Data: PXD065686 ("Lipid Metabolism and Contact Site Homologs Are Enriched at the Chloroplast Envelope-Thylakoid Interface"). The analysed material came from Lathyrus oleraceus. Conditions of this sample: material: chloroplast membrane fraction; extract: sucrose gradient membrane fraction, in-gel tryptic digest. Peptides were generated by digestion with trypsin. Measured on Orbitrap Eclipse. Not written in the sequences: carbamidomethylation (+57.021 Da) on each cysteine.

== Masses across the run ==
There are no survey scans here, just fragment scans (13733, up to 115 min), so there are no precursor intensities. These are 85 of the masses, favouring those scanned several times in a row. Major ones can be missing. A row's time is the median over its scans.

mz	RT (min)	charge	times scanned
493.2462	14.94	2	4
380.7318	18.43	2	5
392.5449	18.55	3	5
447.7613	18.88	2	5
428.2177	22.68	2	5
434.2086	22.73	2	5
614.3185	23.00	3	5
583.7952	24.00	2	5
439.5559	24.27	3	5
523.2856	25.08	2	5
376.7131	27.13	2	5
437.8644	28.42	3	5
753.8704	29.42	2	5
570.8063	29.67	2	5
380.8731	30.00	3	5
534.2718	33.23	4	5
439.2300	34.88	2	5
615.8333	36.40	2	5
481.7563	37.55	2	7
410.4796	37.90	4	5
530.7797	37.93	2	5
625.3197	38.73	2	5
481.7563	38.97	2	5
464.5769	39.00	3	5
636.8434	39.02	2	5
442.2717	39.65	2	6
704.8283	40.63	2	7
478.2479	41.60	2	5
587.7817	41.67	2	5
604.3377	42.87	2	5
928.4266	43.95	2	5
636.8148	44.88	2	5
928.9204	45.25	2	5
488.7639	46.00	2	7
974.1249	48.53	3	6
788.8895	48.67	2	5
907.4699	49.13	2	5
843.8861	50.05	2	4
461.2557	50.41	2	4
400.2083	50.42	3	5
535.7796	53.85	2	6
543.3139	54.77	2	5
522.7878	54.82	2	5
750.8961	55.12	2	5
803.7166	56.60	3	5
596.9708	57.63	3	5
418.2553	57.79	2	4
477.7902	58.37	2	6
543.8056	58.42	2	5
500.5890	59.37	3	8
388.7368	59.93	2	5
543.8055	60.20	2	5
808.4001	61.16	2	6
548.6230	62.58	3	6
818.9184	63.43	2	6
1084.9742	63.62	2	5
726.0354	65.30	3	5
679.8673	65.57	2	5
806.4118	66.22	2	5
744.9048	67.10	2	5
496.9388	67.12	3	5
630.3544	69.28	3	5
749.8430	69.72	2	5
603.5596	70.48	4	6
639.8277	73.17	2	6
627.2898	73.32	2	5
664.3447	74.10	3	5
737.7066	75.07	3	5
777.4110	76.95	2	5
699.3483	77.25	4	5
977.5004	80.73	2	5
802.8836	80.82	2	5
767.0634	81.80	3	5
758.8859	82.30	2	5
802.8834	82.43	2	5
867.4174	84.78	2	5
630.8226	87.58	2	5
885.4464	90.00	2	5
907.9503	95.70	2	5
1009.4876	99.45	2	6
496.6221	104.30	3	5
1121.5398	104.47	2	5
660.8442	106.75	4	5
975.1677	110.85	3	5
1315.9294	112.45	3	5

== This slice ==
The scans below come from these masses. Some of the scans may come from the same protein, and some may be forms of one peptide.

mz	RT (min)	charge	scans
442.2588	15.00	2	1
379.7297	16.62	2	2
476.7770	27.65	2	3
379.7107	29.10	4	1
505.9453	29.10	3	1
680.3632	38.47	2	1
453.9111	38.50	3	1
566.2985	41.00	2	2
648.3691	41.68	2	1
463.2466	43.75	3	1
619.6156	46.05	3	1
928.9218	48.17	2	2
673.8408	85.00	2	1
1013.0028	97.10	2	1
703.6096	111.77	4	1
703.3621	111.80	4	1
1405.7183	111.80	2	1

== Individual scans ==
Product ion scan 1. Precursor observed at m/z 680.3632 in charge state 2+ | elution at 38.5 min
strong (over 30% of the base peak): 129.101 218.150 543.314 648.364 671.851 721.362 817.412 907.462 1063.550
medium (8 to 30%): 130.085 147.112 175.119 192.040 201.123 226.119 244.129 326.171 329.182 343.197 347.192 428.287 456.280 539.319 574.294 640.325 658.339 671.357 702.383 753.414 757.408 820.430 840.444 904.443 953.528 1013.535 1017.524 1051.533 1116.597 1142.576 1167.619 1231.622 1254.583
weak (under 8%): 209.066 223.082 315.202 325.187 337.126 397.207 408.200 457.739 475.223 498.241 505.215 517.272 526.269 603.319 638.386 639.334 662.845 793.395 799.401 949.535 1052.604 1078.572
Proposed sequence: KDVIM(+15.99)VDPVEAK (99%)
Protein: Uncharacterized protein (KIW84_040359, A0A9D4X7B5)
Peaks accounted for:
- y(1), 147.112
- y(2), 218.150
- y(3), 347.192
- y(5), 543.314
- y(6), 658.339
- y(7), 757.408
- y(8), 904.443
- y(9), 1017.524
- y(10), 1116.597
- y(11), 1231.622
- b(2), 244.129
- b(3), 343.197
- b(4), 456.280
- b(5), 603.319
- b(6), 702.383
- b(7), 817.412
- b(8)^2, 457.739
- b(9), 1013.535
- b(10), 1142.576
- y(1)-H2O, 129.101
- y(1)-NH3, 130.085
- y(2)-NH3, 201.123
- y(3)-H2O, 329.182
- y(6)-H2O, 640.325
- y(8)-CH4SO, 840.444
- y(9)-CH4SO, 953.528
- y(10)-CH4SO, 1052.604
- y(11)-CH4SO, 1167.619
- b(2)-H2O, 226.119
- b(3)-H2O, 325.187
- b(3)-NH3, 326.171
- b(5)-CH4SO, 539.319
- b(6)-CH4SO, 638.386
- b(7)-CH4SO, 753.414
- b(7)-H2O, 799.401
- b(9)-CH4SO, 949.535
- b(10)-CH4SO, 1078.572
- a(3), 315.202
- a(4), 428.287
- precursor-CH4SO^2, 648.364
- precursor-H2O^2, 671.357
- precursor-NH3^2, 671.851
- internal PVEA, 397.207
- internal DVIM(+15.99), 475.223

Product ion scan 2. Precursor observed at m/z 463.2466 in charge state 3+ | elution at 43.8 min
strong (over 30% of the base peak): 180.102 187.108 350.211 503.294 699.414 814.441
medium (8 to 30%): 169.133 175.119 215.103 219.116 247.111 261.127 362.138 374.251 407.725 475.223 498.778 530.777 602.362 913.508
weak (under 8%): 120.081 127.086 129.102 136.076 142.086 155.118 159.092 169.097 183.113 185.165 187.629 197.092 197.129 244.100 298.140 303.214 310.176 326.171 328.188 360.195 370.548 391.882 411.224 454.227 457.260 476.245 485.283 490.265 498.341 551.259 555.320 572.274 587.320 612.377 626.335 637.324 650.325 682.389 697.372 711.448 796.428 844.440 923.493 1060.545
Proposed sequence: DVIM(+15.99)VDPVEAKR (99%)
Protein: Uncharacterized protein (KIW84_040359, A0A9D4X7B5)
Peaks accounted for:
- y(1), 175.119
- y(2), 303.214
- y(3), 374.251
- y(3)^2, 187.629
- y(4), 503.294
- y(5), 602.362
- y(6), 699.414
- y(6)^2, 350.211
- y(7), 814.441
- y(7)^2, 407.725
- y(8), 913.508
- y(8)^2, 457.260
- y(9), 1060.545
- y(9)^2, 530.777
- y(10)^2, 587.320
- y(10)^3, 391.882
- b(2), 215.103
- b(3), 328.188
- b(4), 475.223
- y(4)-H2O, 485.283
- y(6)-NH3, 682.389
- y(7)-H2O, 796.428
- y(9)-CH4SO^2, 498.778
- y(10)-CH4SO^2, 555.320
- b(2)-H2O, 197.092
- b(3)-H2O, 310.176
- b(4)-CH4SO, 411.224
- a(2), 187.108
- internal PV-CO, 169.133
- internal PV, 197.129
- internal M(+15.99)V-CO, 219.116
- internal M(+15.99)V, 247.111
- internal IM(+15.99), 261.127
- internal PVE, 326.171
- internal VIM(+15.99), 360.195
- internal M(+15.99)VD, 362.138

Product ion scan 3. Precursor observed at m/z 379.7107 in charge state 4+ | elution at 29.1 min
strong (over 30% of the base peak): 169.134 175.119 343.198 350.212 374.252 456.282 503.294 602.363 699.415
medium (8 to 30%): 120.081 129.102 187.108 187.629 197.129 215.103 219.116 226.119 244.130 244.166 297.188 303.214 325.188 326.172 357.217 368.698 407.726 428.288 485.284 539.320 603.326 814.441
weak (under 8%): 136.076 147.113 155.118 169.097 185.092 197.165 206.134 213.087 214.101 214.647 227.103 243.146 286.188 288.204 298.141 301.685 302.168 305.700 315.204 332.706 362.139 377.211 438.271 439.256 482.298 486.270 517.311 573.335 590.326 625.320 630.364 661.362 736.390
Compared with scan 2, the neutral mass is about 128.10 Da heavier. The peaks in common include scan 2's y(3), y(3)^2, y(4), y(5), y(6), y(6)^2, y(7) and y(7)^2. Shifted by that mass: scan 2's b(2) to 343.198 (b(3) here), b(3) to 456.282 (b(4) here).
Proposed sequence: KDVIM(+15.99)VDPVEAKR (99%)
Protein: Uncharacterized protein (KIW84_040359, A0A9D4X7B5)
Peaks accounted for:
- y(1), 175.119
- y(2), 303.214
- y(3), 374.252
- y(3)^2, 187.629
- y(4), 503.294
- y(5), 602.363
- y(5)^2, 301.685
- y(6), 699.415
- y(6)^2, 350.212
- y(7), 814.441
- y(7)^2, 407.726
- b(2), 244.130
- b(3), 343.198
- b(4), 456.282
- y(2)-NH3, 286.188
- y(4)-H2O, 485.284
- y(4)-NH3, 486.270
- y(4)-H2O^2, 243.146
- b(2)-H2O, 226.119
- b(2)-NH3, 227.103
- b(3)-H2O, 325.188
- b(3)-NH3, 326.172
- b(4)-H2O, 438.271
- b(4)-NH3, 439.256
- b(5)-CH4SO, 539.320
- a(3), 315.204
- a(4), 428.288
- internal PV-CO, 169.134
- internal DP-CO, 185.092
- internal DV-CO, 187.108
- internal PV, 197.129
- internal DP, 213.087
- internal DV, 215.103
- internal M(+15.99)VD, 362.139

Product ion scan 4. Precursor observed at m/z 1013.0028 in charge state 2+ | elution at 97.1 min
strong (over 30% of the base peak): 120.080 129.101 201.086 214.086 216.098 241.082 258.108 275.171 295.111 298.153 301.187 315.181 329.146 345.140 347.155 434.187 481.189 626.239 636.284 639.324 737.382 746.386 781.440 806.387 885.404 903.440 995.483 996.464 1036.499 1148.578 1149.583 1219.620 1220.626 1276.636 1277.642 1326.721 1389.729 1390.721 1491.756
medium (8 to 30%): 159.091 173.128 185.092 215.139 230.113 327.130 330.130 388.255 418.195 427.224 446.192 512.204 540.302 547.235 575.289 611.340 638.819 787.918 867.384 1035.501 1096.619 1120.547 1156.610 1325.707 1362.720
Proposed sequence: FM(+15.99)WKPLSEIAGLTTSQEA (99%)
Protein: NAD(P)H-quinone oxidoreductase subunit N, chloroplastic (KIW84_054178, A0A9D4WTQ9)
Peaks accounted for:
- y(3), 347.155
- y(4), 434.187
- y(6), 636.284
- y(8), 806.387
- b(2), 295.111
- b(3), 481.189
- b(8), 1035.501
- b(9), 1148.578
- b(10), 1219.620
- b(11), 1276.636
- b(11)^2, 638.819
- b(12), 1389.729
- y(2)-H2O, 201.086
- y(3)-H2O, 329.146
- y(3)-NH3, 330.130
- internal SQE-H2O, 327.130
- internal SQE, 345.140
- internal TTSQ, 418.195
- internal PLSEI, 540.302
- internal PLSEIA, 611.340
- F immonium, 120.080
- W immonium, 159.091
- b(9) isotope, 1149.583
- b(10) isotope, 1220.626

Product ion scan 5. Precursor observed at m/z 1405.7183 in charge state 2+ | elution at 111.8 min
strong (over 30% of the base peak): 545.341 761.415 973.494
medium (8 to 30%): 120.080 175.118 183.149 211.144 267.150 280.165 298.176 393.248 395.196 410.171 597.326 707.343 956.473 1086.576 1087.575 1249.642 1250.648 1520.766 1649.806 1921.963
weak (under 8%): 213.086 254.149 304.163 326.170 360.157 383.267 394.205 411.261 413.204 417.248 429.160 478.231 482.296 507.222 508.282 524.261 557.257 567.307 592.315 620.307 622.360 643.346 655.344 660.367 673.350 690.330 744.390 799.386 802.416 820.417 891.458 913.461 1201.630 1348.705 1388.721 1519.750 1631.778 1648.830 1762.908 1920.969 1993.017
Proposed sequence: FFDPLSLAGTIENGVYIPDTDKLER (99%)
Protein: Chlorophyll a-b binding protein, chloroplastic (KIW84_015744, A0A9D5BRN9)
Peaks accounted for:
- y(1), 175.118
- y(2), 304.163
- y(3), 417.248
- y(4), 545.341
- y(5), 660.367
- y(6), 761.415
- y(8), 973.494
- y(9), 1086.576
- y(10), 1249.642
- y(11), 1348.705
- y(14), 1648.830
- b(3), 410.171
- b(4), 507.222
- b(5), 620.307
- b(6), 707.343
- b(7), 820.417
- b(8), 891.458
- y(5)-NH3, 643.346
- y(6)-NH3, 744.390
- y(8)-NH3, 956.473
- y(14)-NH3, 1631.778
- b(7)-H2O, 802.416
- a(2), 267.150
- a(5), 592.315
- internal PL-CO, 183.149
- internal PL, 211.144
- internal DP, 213.086
- internal PLS-H2O, 280.165
- internal PLS, 298.176
- internal DPL, 326.170
- internal FDP, 360.157
- internal PLSL, 411.261
- internal DPLS, 413.204
- internal PDTD, 429.160
- internal PLSLA, 482.296
- internal PDTDK, 557.257
- F immonium, 120.080
- y(10) isotope, 1250.648

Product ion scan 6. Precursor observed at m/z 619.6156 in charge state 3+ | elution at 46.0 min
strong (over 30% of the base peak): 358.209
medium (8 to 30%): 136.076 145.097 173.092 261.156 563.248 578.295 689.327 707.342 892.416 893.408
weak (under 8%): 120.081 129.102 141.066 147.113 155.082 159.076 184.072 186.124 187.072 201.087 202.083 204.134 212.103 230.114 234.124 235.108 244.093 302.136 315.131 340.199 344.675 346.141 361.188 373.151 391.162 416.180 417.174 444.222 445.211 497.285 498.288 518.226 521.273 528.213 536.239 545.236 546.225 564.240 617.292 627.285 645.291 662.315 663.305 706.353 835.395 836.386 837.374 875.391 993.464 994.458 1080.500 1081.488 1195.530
Proposed sequence: TAENFVN(+0.98)STGEQGYPGGK (80%) or TAENFVNSTGEQ(+0.98)GYPGGK (15%)
Localization is not certain.
Protein: Chlorophyll a-b binding protein, chloroplastic (KIW84_015744, A0A9D5BRN9)
Peaks accounted for (first sequence):
- y(1), 147.113
- y(2), 204.134
- y(3), 261.156
- y(4), 358.209
- y(5), 521.273
- y(6), 578.295
- y(7), 706.353
- y(8), 835.395
- y(9), 892.416
- y(10), 993.464
- y(11), 1080.500
- y(12), 1195.530
- b(2), 173.092
- b(3), 302.136
- b(4), 416.180
- b(5), 563.248
- b(6), 662.315
- y(1)-H2O, 129.102
- y(2)-H2O, 186.124
- y(4)-H2O, 340.199
- y(7)-NH3, 689.327
- y(9)-NH3, 875.391
- b(2)-H2O, 155.082
- b(5)-H2O, 545.236
- b(5)-NH3, 546.225
- b(6)-NH3, 645.291
- a(2), 145.097
- internal TG-H2O, 141.066
- internal TG, 159.076
- internal GE, 187.072
- internal AE, 201.087
- internal PGG, 212.103
- internal EN, 244.093
- internal AEN, 315.131
- internal NFV, 361.188
- internal ENF-H2O, 373.151
- internal ENF, 391.162
- F immonium, 120.081
- Y immonium, 136.076

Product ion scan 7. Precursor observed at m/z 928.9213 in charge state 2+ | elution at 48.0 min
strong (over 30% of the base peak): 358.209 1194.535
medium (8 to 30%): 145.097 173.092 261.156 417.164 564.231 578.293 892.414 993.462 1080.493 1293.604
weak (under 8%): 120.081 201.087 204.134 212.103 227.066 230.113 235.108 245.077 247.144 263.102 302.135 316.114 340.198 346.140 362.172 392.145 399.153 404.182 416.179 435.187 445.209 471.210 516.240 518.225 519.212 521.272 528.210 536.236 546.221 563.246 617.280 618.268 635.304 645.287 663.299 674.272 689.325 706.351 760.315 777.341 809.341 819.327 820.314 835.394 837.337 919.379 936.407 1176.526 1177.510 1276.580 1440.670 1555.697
Proposed sequence: TAEN(+0.98)FVNSTGEQGYPGGK (99%)
Protein: Chlorophyll a-b binding protein, chloroplastic (KIW84_015744, A0A9D5BRN9)
Peaks accounted for:
- y(2), 204.134
- y(3), 261.156
- y(4), 358.209
- y(5), 521.272
- y(6), 578.293
- y(7), 706.351
- y(8), 835.394
- y(9), 892.414
- y(10), 993.462
- y(11), 1080.493
- y(12), 1194.535
- y(13), 1293.604
- y(14), 1440.670
- y(15), 1555.697
- b(2), 173.092
- b(3), 302.135
- b(4), 417.164
- b(5), 564.231
- b(6), 663.299
- b(7), 777.341
- y(4)-H2O, 340.198
- y(7)-NH3, 689.325
- y(12)-H2O, 1176.526
- y(12)-NH3, 1177.510
- y(13)-NH3, 1276.580
- b(4)-H2O, 399.153
- b(5)-H2O, 546.221
- b(6)-H2O, 645.287
- b(7)-NH3, 760.315
- a(2), 145.097
- a(5), 536.236
- a(6), 635.304
- internal AE, 201.087
- internal PGG, 212.103
- internal EN(+0.98)-H2O, 227.066
- internal N(+0.98)F-CO, 235.108
- internal EN(+0.98), 245.077
- internal FV, 247.144
- internal N(+0.98)F, 263.102
- internal AEN(+0.98), 316.114
- internal N(+0.98)FV, 362.172
- internal EN(+0.98)F, 392.145
- internal TGEQ, 416.179
- F immonium, 120.081

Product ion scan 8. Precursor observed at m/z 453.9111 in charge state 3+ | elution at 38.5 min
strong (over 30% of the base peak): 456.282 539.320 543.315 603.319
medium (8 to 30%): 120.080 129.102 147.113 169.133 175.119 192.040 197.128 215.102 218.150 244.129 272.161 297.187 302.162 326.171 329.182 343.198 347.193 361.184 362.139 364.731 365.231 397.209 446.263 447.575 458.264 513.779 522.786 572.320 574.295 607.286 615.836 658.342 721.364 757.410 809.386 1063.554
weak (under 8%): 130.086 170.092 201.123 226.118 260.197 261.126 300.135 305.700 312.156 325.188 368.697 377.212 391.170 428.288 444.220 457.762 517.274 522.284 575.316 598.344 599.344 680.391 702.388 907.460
Same neutral mass as scan 1, at another charge and at about the same time. The peaks in common include that scan's b(5), b(6), y(1), y(2), y(3), y(5), y(6) and y(7).
Proposed sequence: KDVIM(+15.99)VDPVEAK (99%)
Protein: Uncharacterized protein (KIW84_040359, A0A9D4X7B5)
Peaks accounted for:
- y(1), 147.113
- y(2), 218.150
- y(3), 347.193
- y(4), 446.263
- y(5), 543.315
- y(5)^2, 272.161
- y(6), 658.342
- y(7), 757.410
- b(2), 244.129
- b(3), 343.198
- b(4), 456.282
- b(5), 603.319
- b(5)^2, 302.162
- b(6), 702.388
- y(1)-H2O, 129.102
- y(1)-NH3, 130.086
- y(2)-NH3, 201.123
- y(3)-H2O, 329.182
- b(2)-H2O, 226.118
- b(3)-H2O, 325.188
- b(3)-NH3, 326.171
- b(5)-CH4SO, 539.320
- a(4), 428.288
- internal PV-CO, 169.133
- internal PV, 197.128
- internal DV, 215.102
- internal IM(+15.99), 261.126
- internal VDP, 312.156
- internal M(+15.99)VD, 362.139
- internal PVEA, 397.209

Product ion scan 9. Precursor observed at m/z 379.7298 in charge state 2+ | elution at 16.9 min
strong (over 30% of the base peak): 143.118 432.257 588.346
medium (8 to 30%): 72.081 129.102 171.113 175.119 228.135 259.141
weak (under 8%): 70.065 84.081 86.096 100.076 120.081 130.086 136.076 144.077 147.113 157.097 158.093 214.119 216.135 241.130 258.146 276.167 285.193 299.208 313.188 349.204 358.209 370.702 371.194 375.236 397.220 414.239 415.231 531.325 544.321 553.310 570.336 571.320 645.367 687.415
Proposed sequence: AVGVGVTR (99%)
Protein: signal-recognition-particle GTPase (KIW84_031312, A0A9D4XQV9)
Peaks accounted for:
- y(1), 175.119
- y(2), 276.167
- y(3), 375.236
- y(4), 432.257
- y(5), 531.325
- y(6), 588.346
- y(7), 687.415
- b(2), 171.113
- b(3), 228.135
- y(1)-NH3, 158.093
- y(2)-NH3, 259.141
- y(3)-NH3, 358.209
- y(4)-NH3, 415.231
- y(6)-H2O, 570.336
- y(6)-NH3, 571.320
- a(2), 143.118
- internal VG-CO, 129.102
- internal VG, 157.097
- internal GVG, 214.119
- internal GVT, 258.146
- internal VGVG, 313.188
- V immonium, 72.081

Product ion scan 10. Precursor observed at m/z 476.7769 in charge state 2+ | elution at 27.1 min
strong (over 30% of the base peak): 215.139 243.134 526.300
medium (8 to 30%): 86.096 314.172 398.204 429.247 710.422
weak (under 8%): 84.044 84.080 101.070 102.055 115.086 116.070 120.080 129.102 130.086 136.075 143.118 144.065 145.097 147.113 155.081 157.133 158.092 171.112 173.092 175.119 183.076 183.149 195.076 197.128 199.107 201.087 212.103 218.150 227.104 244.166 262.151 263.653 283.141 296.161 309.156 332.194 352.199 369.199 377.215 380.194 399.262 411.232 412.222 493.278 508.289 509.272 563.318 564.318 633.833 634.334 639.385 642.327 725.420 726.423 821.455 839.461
Proposed sequence: LEALPPNAK (99%)
Protein: NAD(P)H-quinone oxidoreductase subunit N, chloroplastic (KIW84_054178, A0A9D4WTQ9)
Peaks accounted for:
- y(1), 147.113
- y(2), 218.150
- y(3), 332.194
- y(4), 429.247
- y(5), 526.300
- y(5)^2, 263.653
- y(6), 639.385
- y(7), 710.422
- y(8), 839.461
- b(2), 243.134
- b(3), 314.172
- y(1)-H2O, 129.102
- y(1)-NH3, 130.086
- y(4)-NH3, 412.222
- y(5)-NH3, 509.272
- y(8)-H2O, 821.455
- y(8)-H2O^2, 411.232
- b(3)-H2O, 296.161
- a(2), 215.139
- internal EA-CO, 173.092
- internal EA-H2O, 183.076
- internal EA, 201.087
- internal PN, 212.103
- internal PNA, 283.141
- internal PPN, 309.156
- internal PPNA, 380.194
- E-H2O immonium, 84.044
- K-NH3 immonium, 84.080
- L/I immonium, 86.096
- E immonium, 102.055

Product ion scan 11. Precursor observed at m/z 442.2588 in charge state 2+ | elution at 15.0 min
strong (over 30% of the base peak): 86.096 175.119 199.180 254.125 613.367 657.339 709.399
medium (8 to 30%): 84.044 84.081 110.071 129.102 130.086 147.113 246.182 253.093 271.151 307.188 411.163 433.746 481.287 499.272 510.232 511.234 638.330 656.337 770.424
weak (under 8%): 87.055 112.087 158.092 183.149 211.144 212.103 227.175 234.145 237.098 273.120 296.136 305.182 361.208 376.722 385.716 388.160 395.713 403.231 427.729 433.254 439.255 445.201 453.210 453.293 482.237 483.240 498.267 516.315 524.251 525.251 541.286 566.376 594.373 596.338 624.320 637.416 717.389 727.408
Proposed sequence: NRPILDR (99%)
Protein: PDZ domain-containing protein (KIW84_075429, A0A9D4VWN6)
Peaks accounted for:
- y(1), 175.119
- y(3), 403.231
- y(4), 516.315
- y(5), 613.367
- y(5)^2, 307.188
- b(2), 271.151
- b(4), 481.287
- b(5), 594.373
- b(6), 709.399
- y(1)-NH3, 158.092
- y(2)-NH3, 273.120
- y(5)-NH3, 596.338
- y(6)-NH3^2, 376.722
- b(2)-NH3, 254.125
- a(1), 87.055
- a(4), 453.293
- a(5), 566.376
- precursor-H2O^2, 433.254
- precursor-NH3^2, 433.746
- internal PI-CO, 183.149
- internal IL-CO, 199.180
- internal PI, 211.144
- internal IL, 227.175
- internal PILD, 439.255
- L/I immonium, 86.096
- R-NH3 immonium, 112.087

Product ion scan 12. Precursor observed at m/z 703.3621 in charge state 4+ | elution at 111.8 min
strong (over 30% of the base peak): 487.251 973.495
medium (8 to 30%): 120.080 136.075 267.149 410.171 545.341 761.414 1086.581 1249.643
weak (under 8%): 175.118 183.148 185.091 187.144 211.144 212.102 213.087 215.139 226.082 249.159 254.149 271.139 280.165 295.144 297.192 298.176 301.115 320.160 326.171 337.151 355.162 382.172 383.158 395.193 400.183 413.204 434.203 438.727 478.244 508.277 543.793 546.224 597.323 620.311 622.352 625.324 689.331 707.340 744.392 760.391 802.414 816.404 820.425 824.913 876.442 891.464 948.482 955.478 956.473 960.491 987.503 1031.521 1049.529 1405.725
The same neutral mass as scan 5, at another charge and at about the same time. Shared peaks include scan 5's b(7), b(8), y(1), y(4), y(6), y(8), y(9) and y(10).
Proposed sequence: FFDPLSLAGTIENGVYIPDTDKLER (99%)
Protein: Chlorophyll a-b binding protein, chloroplastic (KIW84_015744, A0A9D5BRN9)
Peaks accounted for:
- y(1), 175.118
- y(4), 545.341
- y(6), 761.414
- y(7), 876.442
- y(7)^2, 438.727
- y(8), 973.495
- y(8)^2, 487.251
- y(9), 1086.581
- y(9)^2, 543.793
- y(10), 1249.643
- y(10)^2, 625.324
- y(13)^2, 760.391
- y(14)^2, 824.913
- y(17)^2, 960.491
- b(2), 295.144
- b(3), 410.171
- b(5), 620.311
- b(6), 707.340
- b(7), 820.425
- b(8), 891.464
- b(9), 948.482
- b(10), 1049.529
- y(6)-NH3, 744.392
- y(8)-H2O, 955.478
- y(8)-NH3, 956.473
- y(8)-H2O^2, 478.244
- y(14)-NH3^2, 816.404
- y(18)-NH3^2, 987.503
- b(6)-H2O, 689.331
- b(7)-H2O, 802.414
- b(10)-H2O, 1031.521
- a(2), 267.149
- precursor^2, 1405.725
- internal PL-CO, 183.148
- internal DP-CO, 185.091
- internal TI-CO, 187.144
- internal PL, 211.144
- internal DP, 213.087
- internal TI, 215.139
- internal NGV, 271.139
- internal PLS-H2O, 280.165
- internal PLS, 298.176
- internal ENG, 301.115
- internal GVY, 320.160
- internal DPL, 326.171
- internal ENGV, 400.183
- internal DPLS, 413.204
- internal NGVY, 434.203
- F immonium, 120.080
- Y immonium, 136.075

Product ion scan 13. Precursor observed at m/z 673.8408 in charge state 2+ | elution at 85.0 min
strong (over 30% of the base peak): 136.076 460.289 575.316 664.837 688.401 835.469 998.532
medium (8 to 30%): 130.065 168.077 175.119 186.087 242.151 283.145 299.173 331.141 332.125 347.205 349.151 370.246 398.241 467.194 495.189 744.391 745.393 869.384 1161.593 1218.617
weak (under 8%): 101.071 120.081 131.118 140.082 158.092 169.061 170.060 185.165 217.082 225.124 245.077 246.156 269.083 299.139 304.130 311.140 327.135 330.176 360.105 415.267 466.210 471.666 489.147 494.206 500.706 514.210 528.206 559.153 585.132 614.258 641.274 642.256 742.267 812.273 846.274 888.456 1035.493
Proposed sequence: QGYYFLDLTAR (99%)
Protein: NAD(P)H-quinone oxidoreductase subunit N, chloroplastic (KIW84_054178, A0A9D4WTQ9)
Peaks accounted for:
- y(1), 175.119
- y(2), 246.156
- y(3), 347.205
- y(4), 460.289
- y(5), 575.316
- y(6), 688.401
- y(7), 835.469
- y(8), 998.532
- y(9), 1161.593
- y(10), 1218.617
- b(2), 186.087
- b(3), 349.151
- y(3)-NH3, 330.176
- b(2)-H2O, 168.077
- b(2)-NH3, 169.061
- b(3)-H2O, 331.141
- b(3)-NH3, 332.125
- b(4)-H2O, 494.206
- b(4)-NH3, 495.189
- b(5)-H2O, 641.274
- b(5)-NH3, 642.256
- b(7)-H2O, 869.384
- a(1), 101.071
- a(2), 158.092
- precursor-H2O^2, 664.837
- internal YF-CO, 283.145
- internal YY-CO, 299.139
- internal YF, 311.140
- internal YY, 327.135
- F immonium, 120.081
- Y immonium, 136.076

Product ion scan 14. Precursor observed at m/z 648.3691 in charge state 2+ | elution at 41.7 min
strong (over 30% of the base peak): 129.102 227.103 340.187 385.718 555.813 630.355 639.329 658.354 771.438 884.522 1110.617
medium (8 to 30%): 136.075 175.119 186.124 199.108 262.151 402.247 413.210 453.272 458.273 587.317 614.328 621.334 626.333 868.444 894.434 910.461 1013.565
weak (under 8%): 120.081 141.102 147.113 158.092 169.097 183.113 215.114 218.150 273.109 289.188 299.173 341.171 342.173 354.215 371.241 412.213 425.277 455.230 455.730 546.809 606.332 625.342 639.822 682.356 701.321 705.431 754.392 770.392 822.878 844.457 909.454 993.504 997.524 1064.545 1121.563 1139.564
Proposed sequence: GKPELLAESPVR (99%)
Protein: signal-recognition-particle GTPase (KIW84_031312, A0A9D4XQV9)
Peaks accounted for:
- y(1), 175.119
- y(3), 371.241
- y(4), 458.273
- y(5), 587.317
- y(6), 658.354
- y(7), 771.438
- y(8), 884.522
- y(9), 1013.565
- y(10), 1110.617
- y(10)^2, 555.813
- b(2), 186.124
- y(1)-NH3, 158.092
- y(3)-NH3, 354.215
- y(10)-H2O^2, 546.809
- b(2)-NH3, 169.097
- internal PE-CO, 199.108
- internal PE, 227.103
- internal PEL, 340.187
- internal PELL, 453.272

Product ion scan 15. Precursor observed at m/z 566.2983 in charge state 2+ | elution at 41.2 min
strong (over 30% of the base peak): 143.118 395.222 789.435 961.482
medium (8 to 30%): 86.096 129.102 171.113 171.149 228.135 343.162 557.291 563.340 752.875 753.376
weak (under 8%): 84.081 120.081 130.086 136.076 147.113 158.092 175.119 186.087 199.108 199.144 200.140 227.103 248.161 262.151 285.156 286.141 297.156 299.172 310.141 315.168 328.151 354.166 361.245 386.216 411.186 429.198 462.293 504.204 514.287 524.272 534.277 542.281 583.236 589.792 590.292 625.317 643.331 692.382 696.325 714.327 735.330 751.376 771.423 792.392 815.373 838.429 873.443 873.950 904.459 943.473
Proposed sequence: GLGDPETTLTK (99%)
Protein: NAD(P)H-quinone oxidoreductase subunit N, chloroplastic (KIW84_054178, A0A9D4WTQ9)
Peaks accounted for:
- y(1), 147.113
- y(2), 248.161
- y(3), 361.245
- y(4), 462.293
- y(5), 563.340
- y(6), 692.382
- y(7), 789.435
- y(7)^2, 395.222
- y(8), 904.459
- y(9), 961.482
- b(2), 171.113
- b(3), 228.135
- b(4), 343.162
- y(1)-H2O, 129.102
- y(1)-NH3, 130.086
- y(7)-H2O, 771.423
- y(7)-H2O^2, 386.216
- y(9)-H2O, 943.473
- a(2), 143.118
- a(3), 200.140
- a(4), 315.168
- precursor-H2O^2, 557.291
- internal PE-CO, 199.108
- internal PE, 227.103
- internal LGD, 286.141
- internal PET-H2O, 310.141
- internal PET, 328.151
- internal PETT, 429.198
- internal PETTL, 542.281
- internal PETTLT, 643.331
- K-NH3 immonium, 84.081
- L/I immonium, 86.096

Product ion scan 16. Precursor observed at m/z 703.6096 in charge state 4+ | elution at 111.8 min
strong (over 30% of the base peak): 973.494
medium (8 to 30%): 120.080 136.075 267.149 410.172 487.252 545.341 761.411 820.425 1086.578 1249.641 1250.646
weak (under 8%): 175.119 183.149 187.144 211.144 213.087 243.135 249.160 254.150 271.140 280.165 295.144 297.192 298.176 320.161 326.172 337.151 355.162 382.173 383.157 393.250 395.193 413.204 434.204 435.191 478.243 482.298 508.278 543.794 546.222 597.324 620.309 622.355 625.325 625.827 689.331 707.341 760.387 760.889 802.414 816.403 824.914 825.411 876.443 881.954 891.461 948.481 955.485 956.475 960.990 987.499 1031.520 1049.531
Relative to scan 5, this peptide measures about 0.99 Da heavier. Shared peaks include scan 5's b(7), b(8), y(1), y(4), y(6), y(8), y(9) and y(10).
Proposed sequence: FFDPLSLAGTIEN(+0.98)GVYIPDTDKLER (90%)
Protein: Chlorophyll a-b binding protein, chloroplastic (KIW84_015744, A0A9D5BRN9)
Peaks accounted for:
- y(1), 175.119
- y(4), 545.341
- y(6), 761.411
- y(7), 876.443
- y(8), 973.494
- y(8)^2, 487.252
- y(9), 1086.578
- y(9)^2, 543.794
- y(10), 1249.641
- y(10)^2, 625.325
- y(13)^2, 760.889
- y(14)^2, 825.411
- y(15)^2, 881.954
- y(17)^2, 960.990
- b(2), 295.144
- b(3), 410.172
- b(5), 620.309
- b(6), 707.341
- b(7), 820.425
- b(8), 891.461
- b(9), 948.481
- b(10), 1049.531
- y(8)-H2O, 955.485
- y(8)-NH3, 956.475
- y(8)-H2O^2, 478.243
- y(14)-H2O^2, 816.403
- y(18)-H2O^2, 987.499
- b(6)-H2O, 689.331
- b(7)-H2O, 802.414
- b(10)-H2O, 1031.520
- a(2), 267.149
- a(3), 382.173
- internal PL-CO, 183.149
- internal PL, 211.144
- internal DP, 213.087
- internal IE, 243.135
- internal PLS-H2O, 280.165
- internal PLS, 298.176
- internal GVY, 320.161
- internal DPL, 326.172
- internal DPLS, 413.204
- internal N(+0.98)GVY, 435.191
- internal PLSLA, 482.298
- F immonium, 120.080
- Y immonium, 136.075
- y(10)^2 isotope, 625.827
- y(10) isotope, 1250.646

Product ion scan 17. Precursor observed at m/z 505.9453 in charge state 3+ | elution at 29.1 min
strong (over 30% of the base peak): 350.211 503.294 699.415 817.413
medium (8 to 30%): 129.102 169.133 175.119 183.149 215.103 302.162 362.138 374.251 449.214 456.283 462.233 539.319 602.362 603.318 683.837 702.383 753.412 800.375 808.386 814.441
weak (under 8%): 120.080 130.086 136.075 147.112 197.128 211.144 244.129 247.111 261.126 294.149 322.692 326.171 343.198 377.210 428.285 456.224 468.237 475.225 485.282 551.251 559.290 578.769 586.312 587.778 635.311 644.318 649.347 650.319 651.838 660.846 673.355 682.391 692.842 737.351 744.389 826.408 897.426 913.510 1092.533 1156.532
The same neutral mass as scan 3, in a different charge state and at about the same time. Recurring here: scan 3's b(4), y(1), y(3), y(4), y(5), y(6), y(6)^2 and y(7).
Proposed sequence: KDVIM(+15.99)VDPVEAKR (99%)
Protein: Uncharacterized protein (KIW84_040359, A0A9D4X7B5)
Peaks accounted for:
- y(1), 175.119
- y(3), 374.251
- y(4), 503.294
- y(5), 602.362
- y(6), 699.415
- y(6)^2, 350.211
- y(7), 814.441
- y(8), 913.510
- b(2), 244.129
- b(3), 343.198
- b(4), 456.283
- b(5), 603.318
- b(5)^2, 302.162
- b(6), 702.383
- b(7), 817.413
- y(4)-H2O, 485.282
- y(6)-NH3, 682.391
- b(3)-NH3, 326.171
- b(5)-CH4SO, 539.319
- b(7)-CH4SO, 753.412
- a(4), 428.285
- internal PV-CO, 169.133
- internal PV, 197.128
- internal DV, 215.103
- internal M(+15.99)V, 247.111
- internal IM(+15.99), 261.126
- internal M(+15.99)VD, 362.138
- internal DVIM(+15.99), 475.225

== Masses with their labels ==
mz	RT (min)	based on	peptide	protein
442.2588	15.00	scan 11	NRPILDR	PDZ domain-containing protein (A0A9D4VWN6)
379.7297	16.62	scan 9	AVGVGVTR	signal-recognition-particle GTPase (A0A9D4XQV9)
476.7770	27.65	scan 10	LEALPPNAK	NAD(P)H-quinone oxidoreductase subunit N, chloroplastic (A0A9D4WTQ9)
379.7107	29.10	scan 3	KDVIM(+15.99)VDPVEAKR	Uncharacterized protein (A0A9D4X7B5)
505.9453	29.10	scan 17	KDVIM(+15.99)VDPVEAKR	Uncharacterized protein (A0A9D4X7B5)
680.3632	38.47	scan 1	KDVIM(+15.99)VDPVEAK	Uncharacterized protein (A0A9D4X7B5)
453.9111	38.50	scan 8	KDVIM(+15.99)VDPVEAK	Uncharacterized protein (A0A9D4X7B5)
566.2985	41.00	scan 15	GLGDPETTLTK	NAD(P)H-quinone oxidoreductase subunit N, chloroplastic (A0A9D4WTQ9)
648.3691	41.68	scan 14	GKPELLAESPVR	signal-recognition-particle GTPase (A0A9D4XQV9)
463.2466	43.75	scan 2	DVIM(+15.99)VDPVEAKR	Uncharacterized protein (A0A9D4X7B5)
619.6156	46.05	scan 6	TAENFVN(+0.98)STGEQGYPGGK (site uncertain)	Chlorophyll a-b binding protein, chloroplastic (A0A9D5BRN9)
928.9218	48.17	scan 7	TAEN(+0.98)FVNSTGEQGYPGGK	Chlorophyll a-b binding protein, chloroplastic (A0A9D5BRN9)
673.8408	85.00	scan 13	QGYYFLDLTAR	NAD(P)H-quinone oxidoreductase subunit N, chloroplastic (A0A9D4WTQ9)
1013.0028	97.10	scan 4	FM(+15.99)WKPLSEIAGLTTSQEA	NAD(P)H-quinone oxidoreductase subunit N, chloroplastic (A0A9D4WTQ9)
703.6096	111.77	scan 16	FFDPLSLAGTIEN(+0.98)GVYIPDTDKLER	Chlorophyll a-b binding protein, chloroplastic (A0A9D5BRN9)
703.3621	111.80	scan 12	FFDPLSLAGTIENGVYIPDTDKLER	Chlorophyll a-b binding protein, chloroplastic (A0A9D5BRN9)
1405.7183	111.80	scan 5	FFDPLSLAGTIENGVYIPDTDKLER	Chlorophyll a-b binding protein, chloroplastic (A0A9D5BRN9)

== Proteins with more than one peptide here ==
- Scans 1, 2, 3, 8 and 17: 3 peptides of Uncharacterized protein (KIW84_040359, A0A9D4X7B5). These scans cover residues 65-77 of its 141 residues.
- Scans 4, 10, 13 and 15: 4 peptides of NAD(P)H-quinone oxidoreductase subunit N, chloroplastic (KIW84_054178, A0A9D4WTQ9). These scans cover residues 127-148, 175-183 and 225-242 of its 242 residues.
- Scans 5, 6, 7, 12 and 16: 2 peptides of Chlorophyll a-b binding protein, chloroplastic (KIW84_015744, A0A9D5BRN9). These scans cover residues 183-225 of its 260 residues.
- Scans 9 and 14: 2 peptides of signal-recognition-particle GTPase (KIW84_031312, A0A9D4XQV9). These scans cover residues 130-137 and 457-468 of its 561 residues.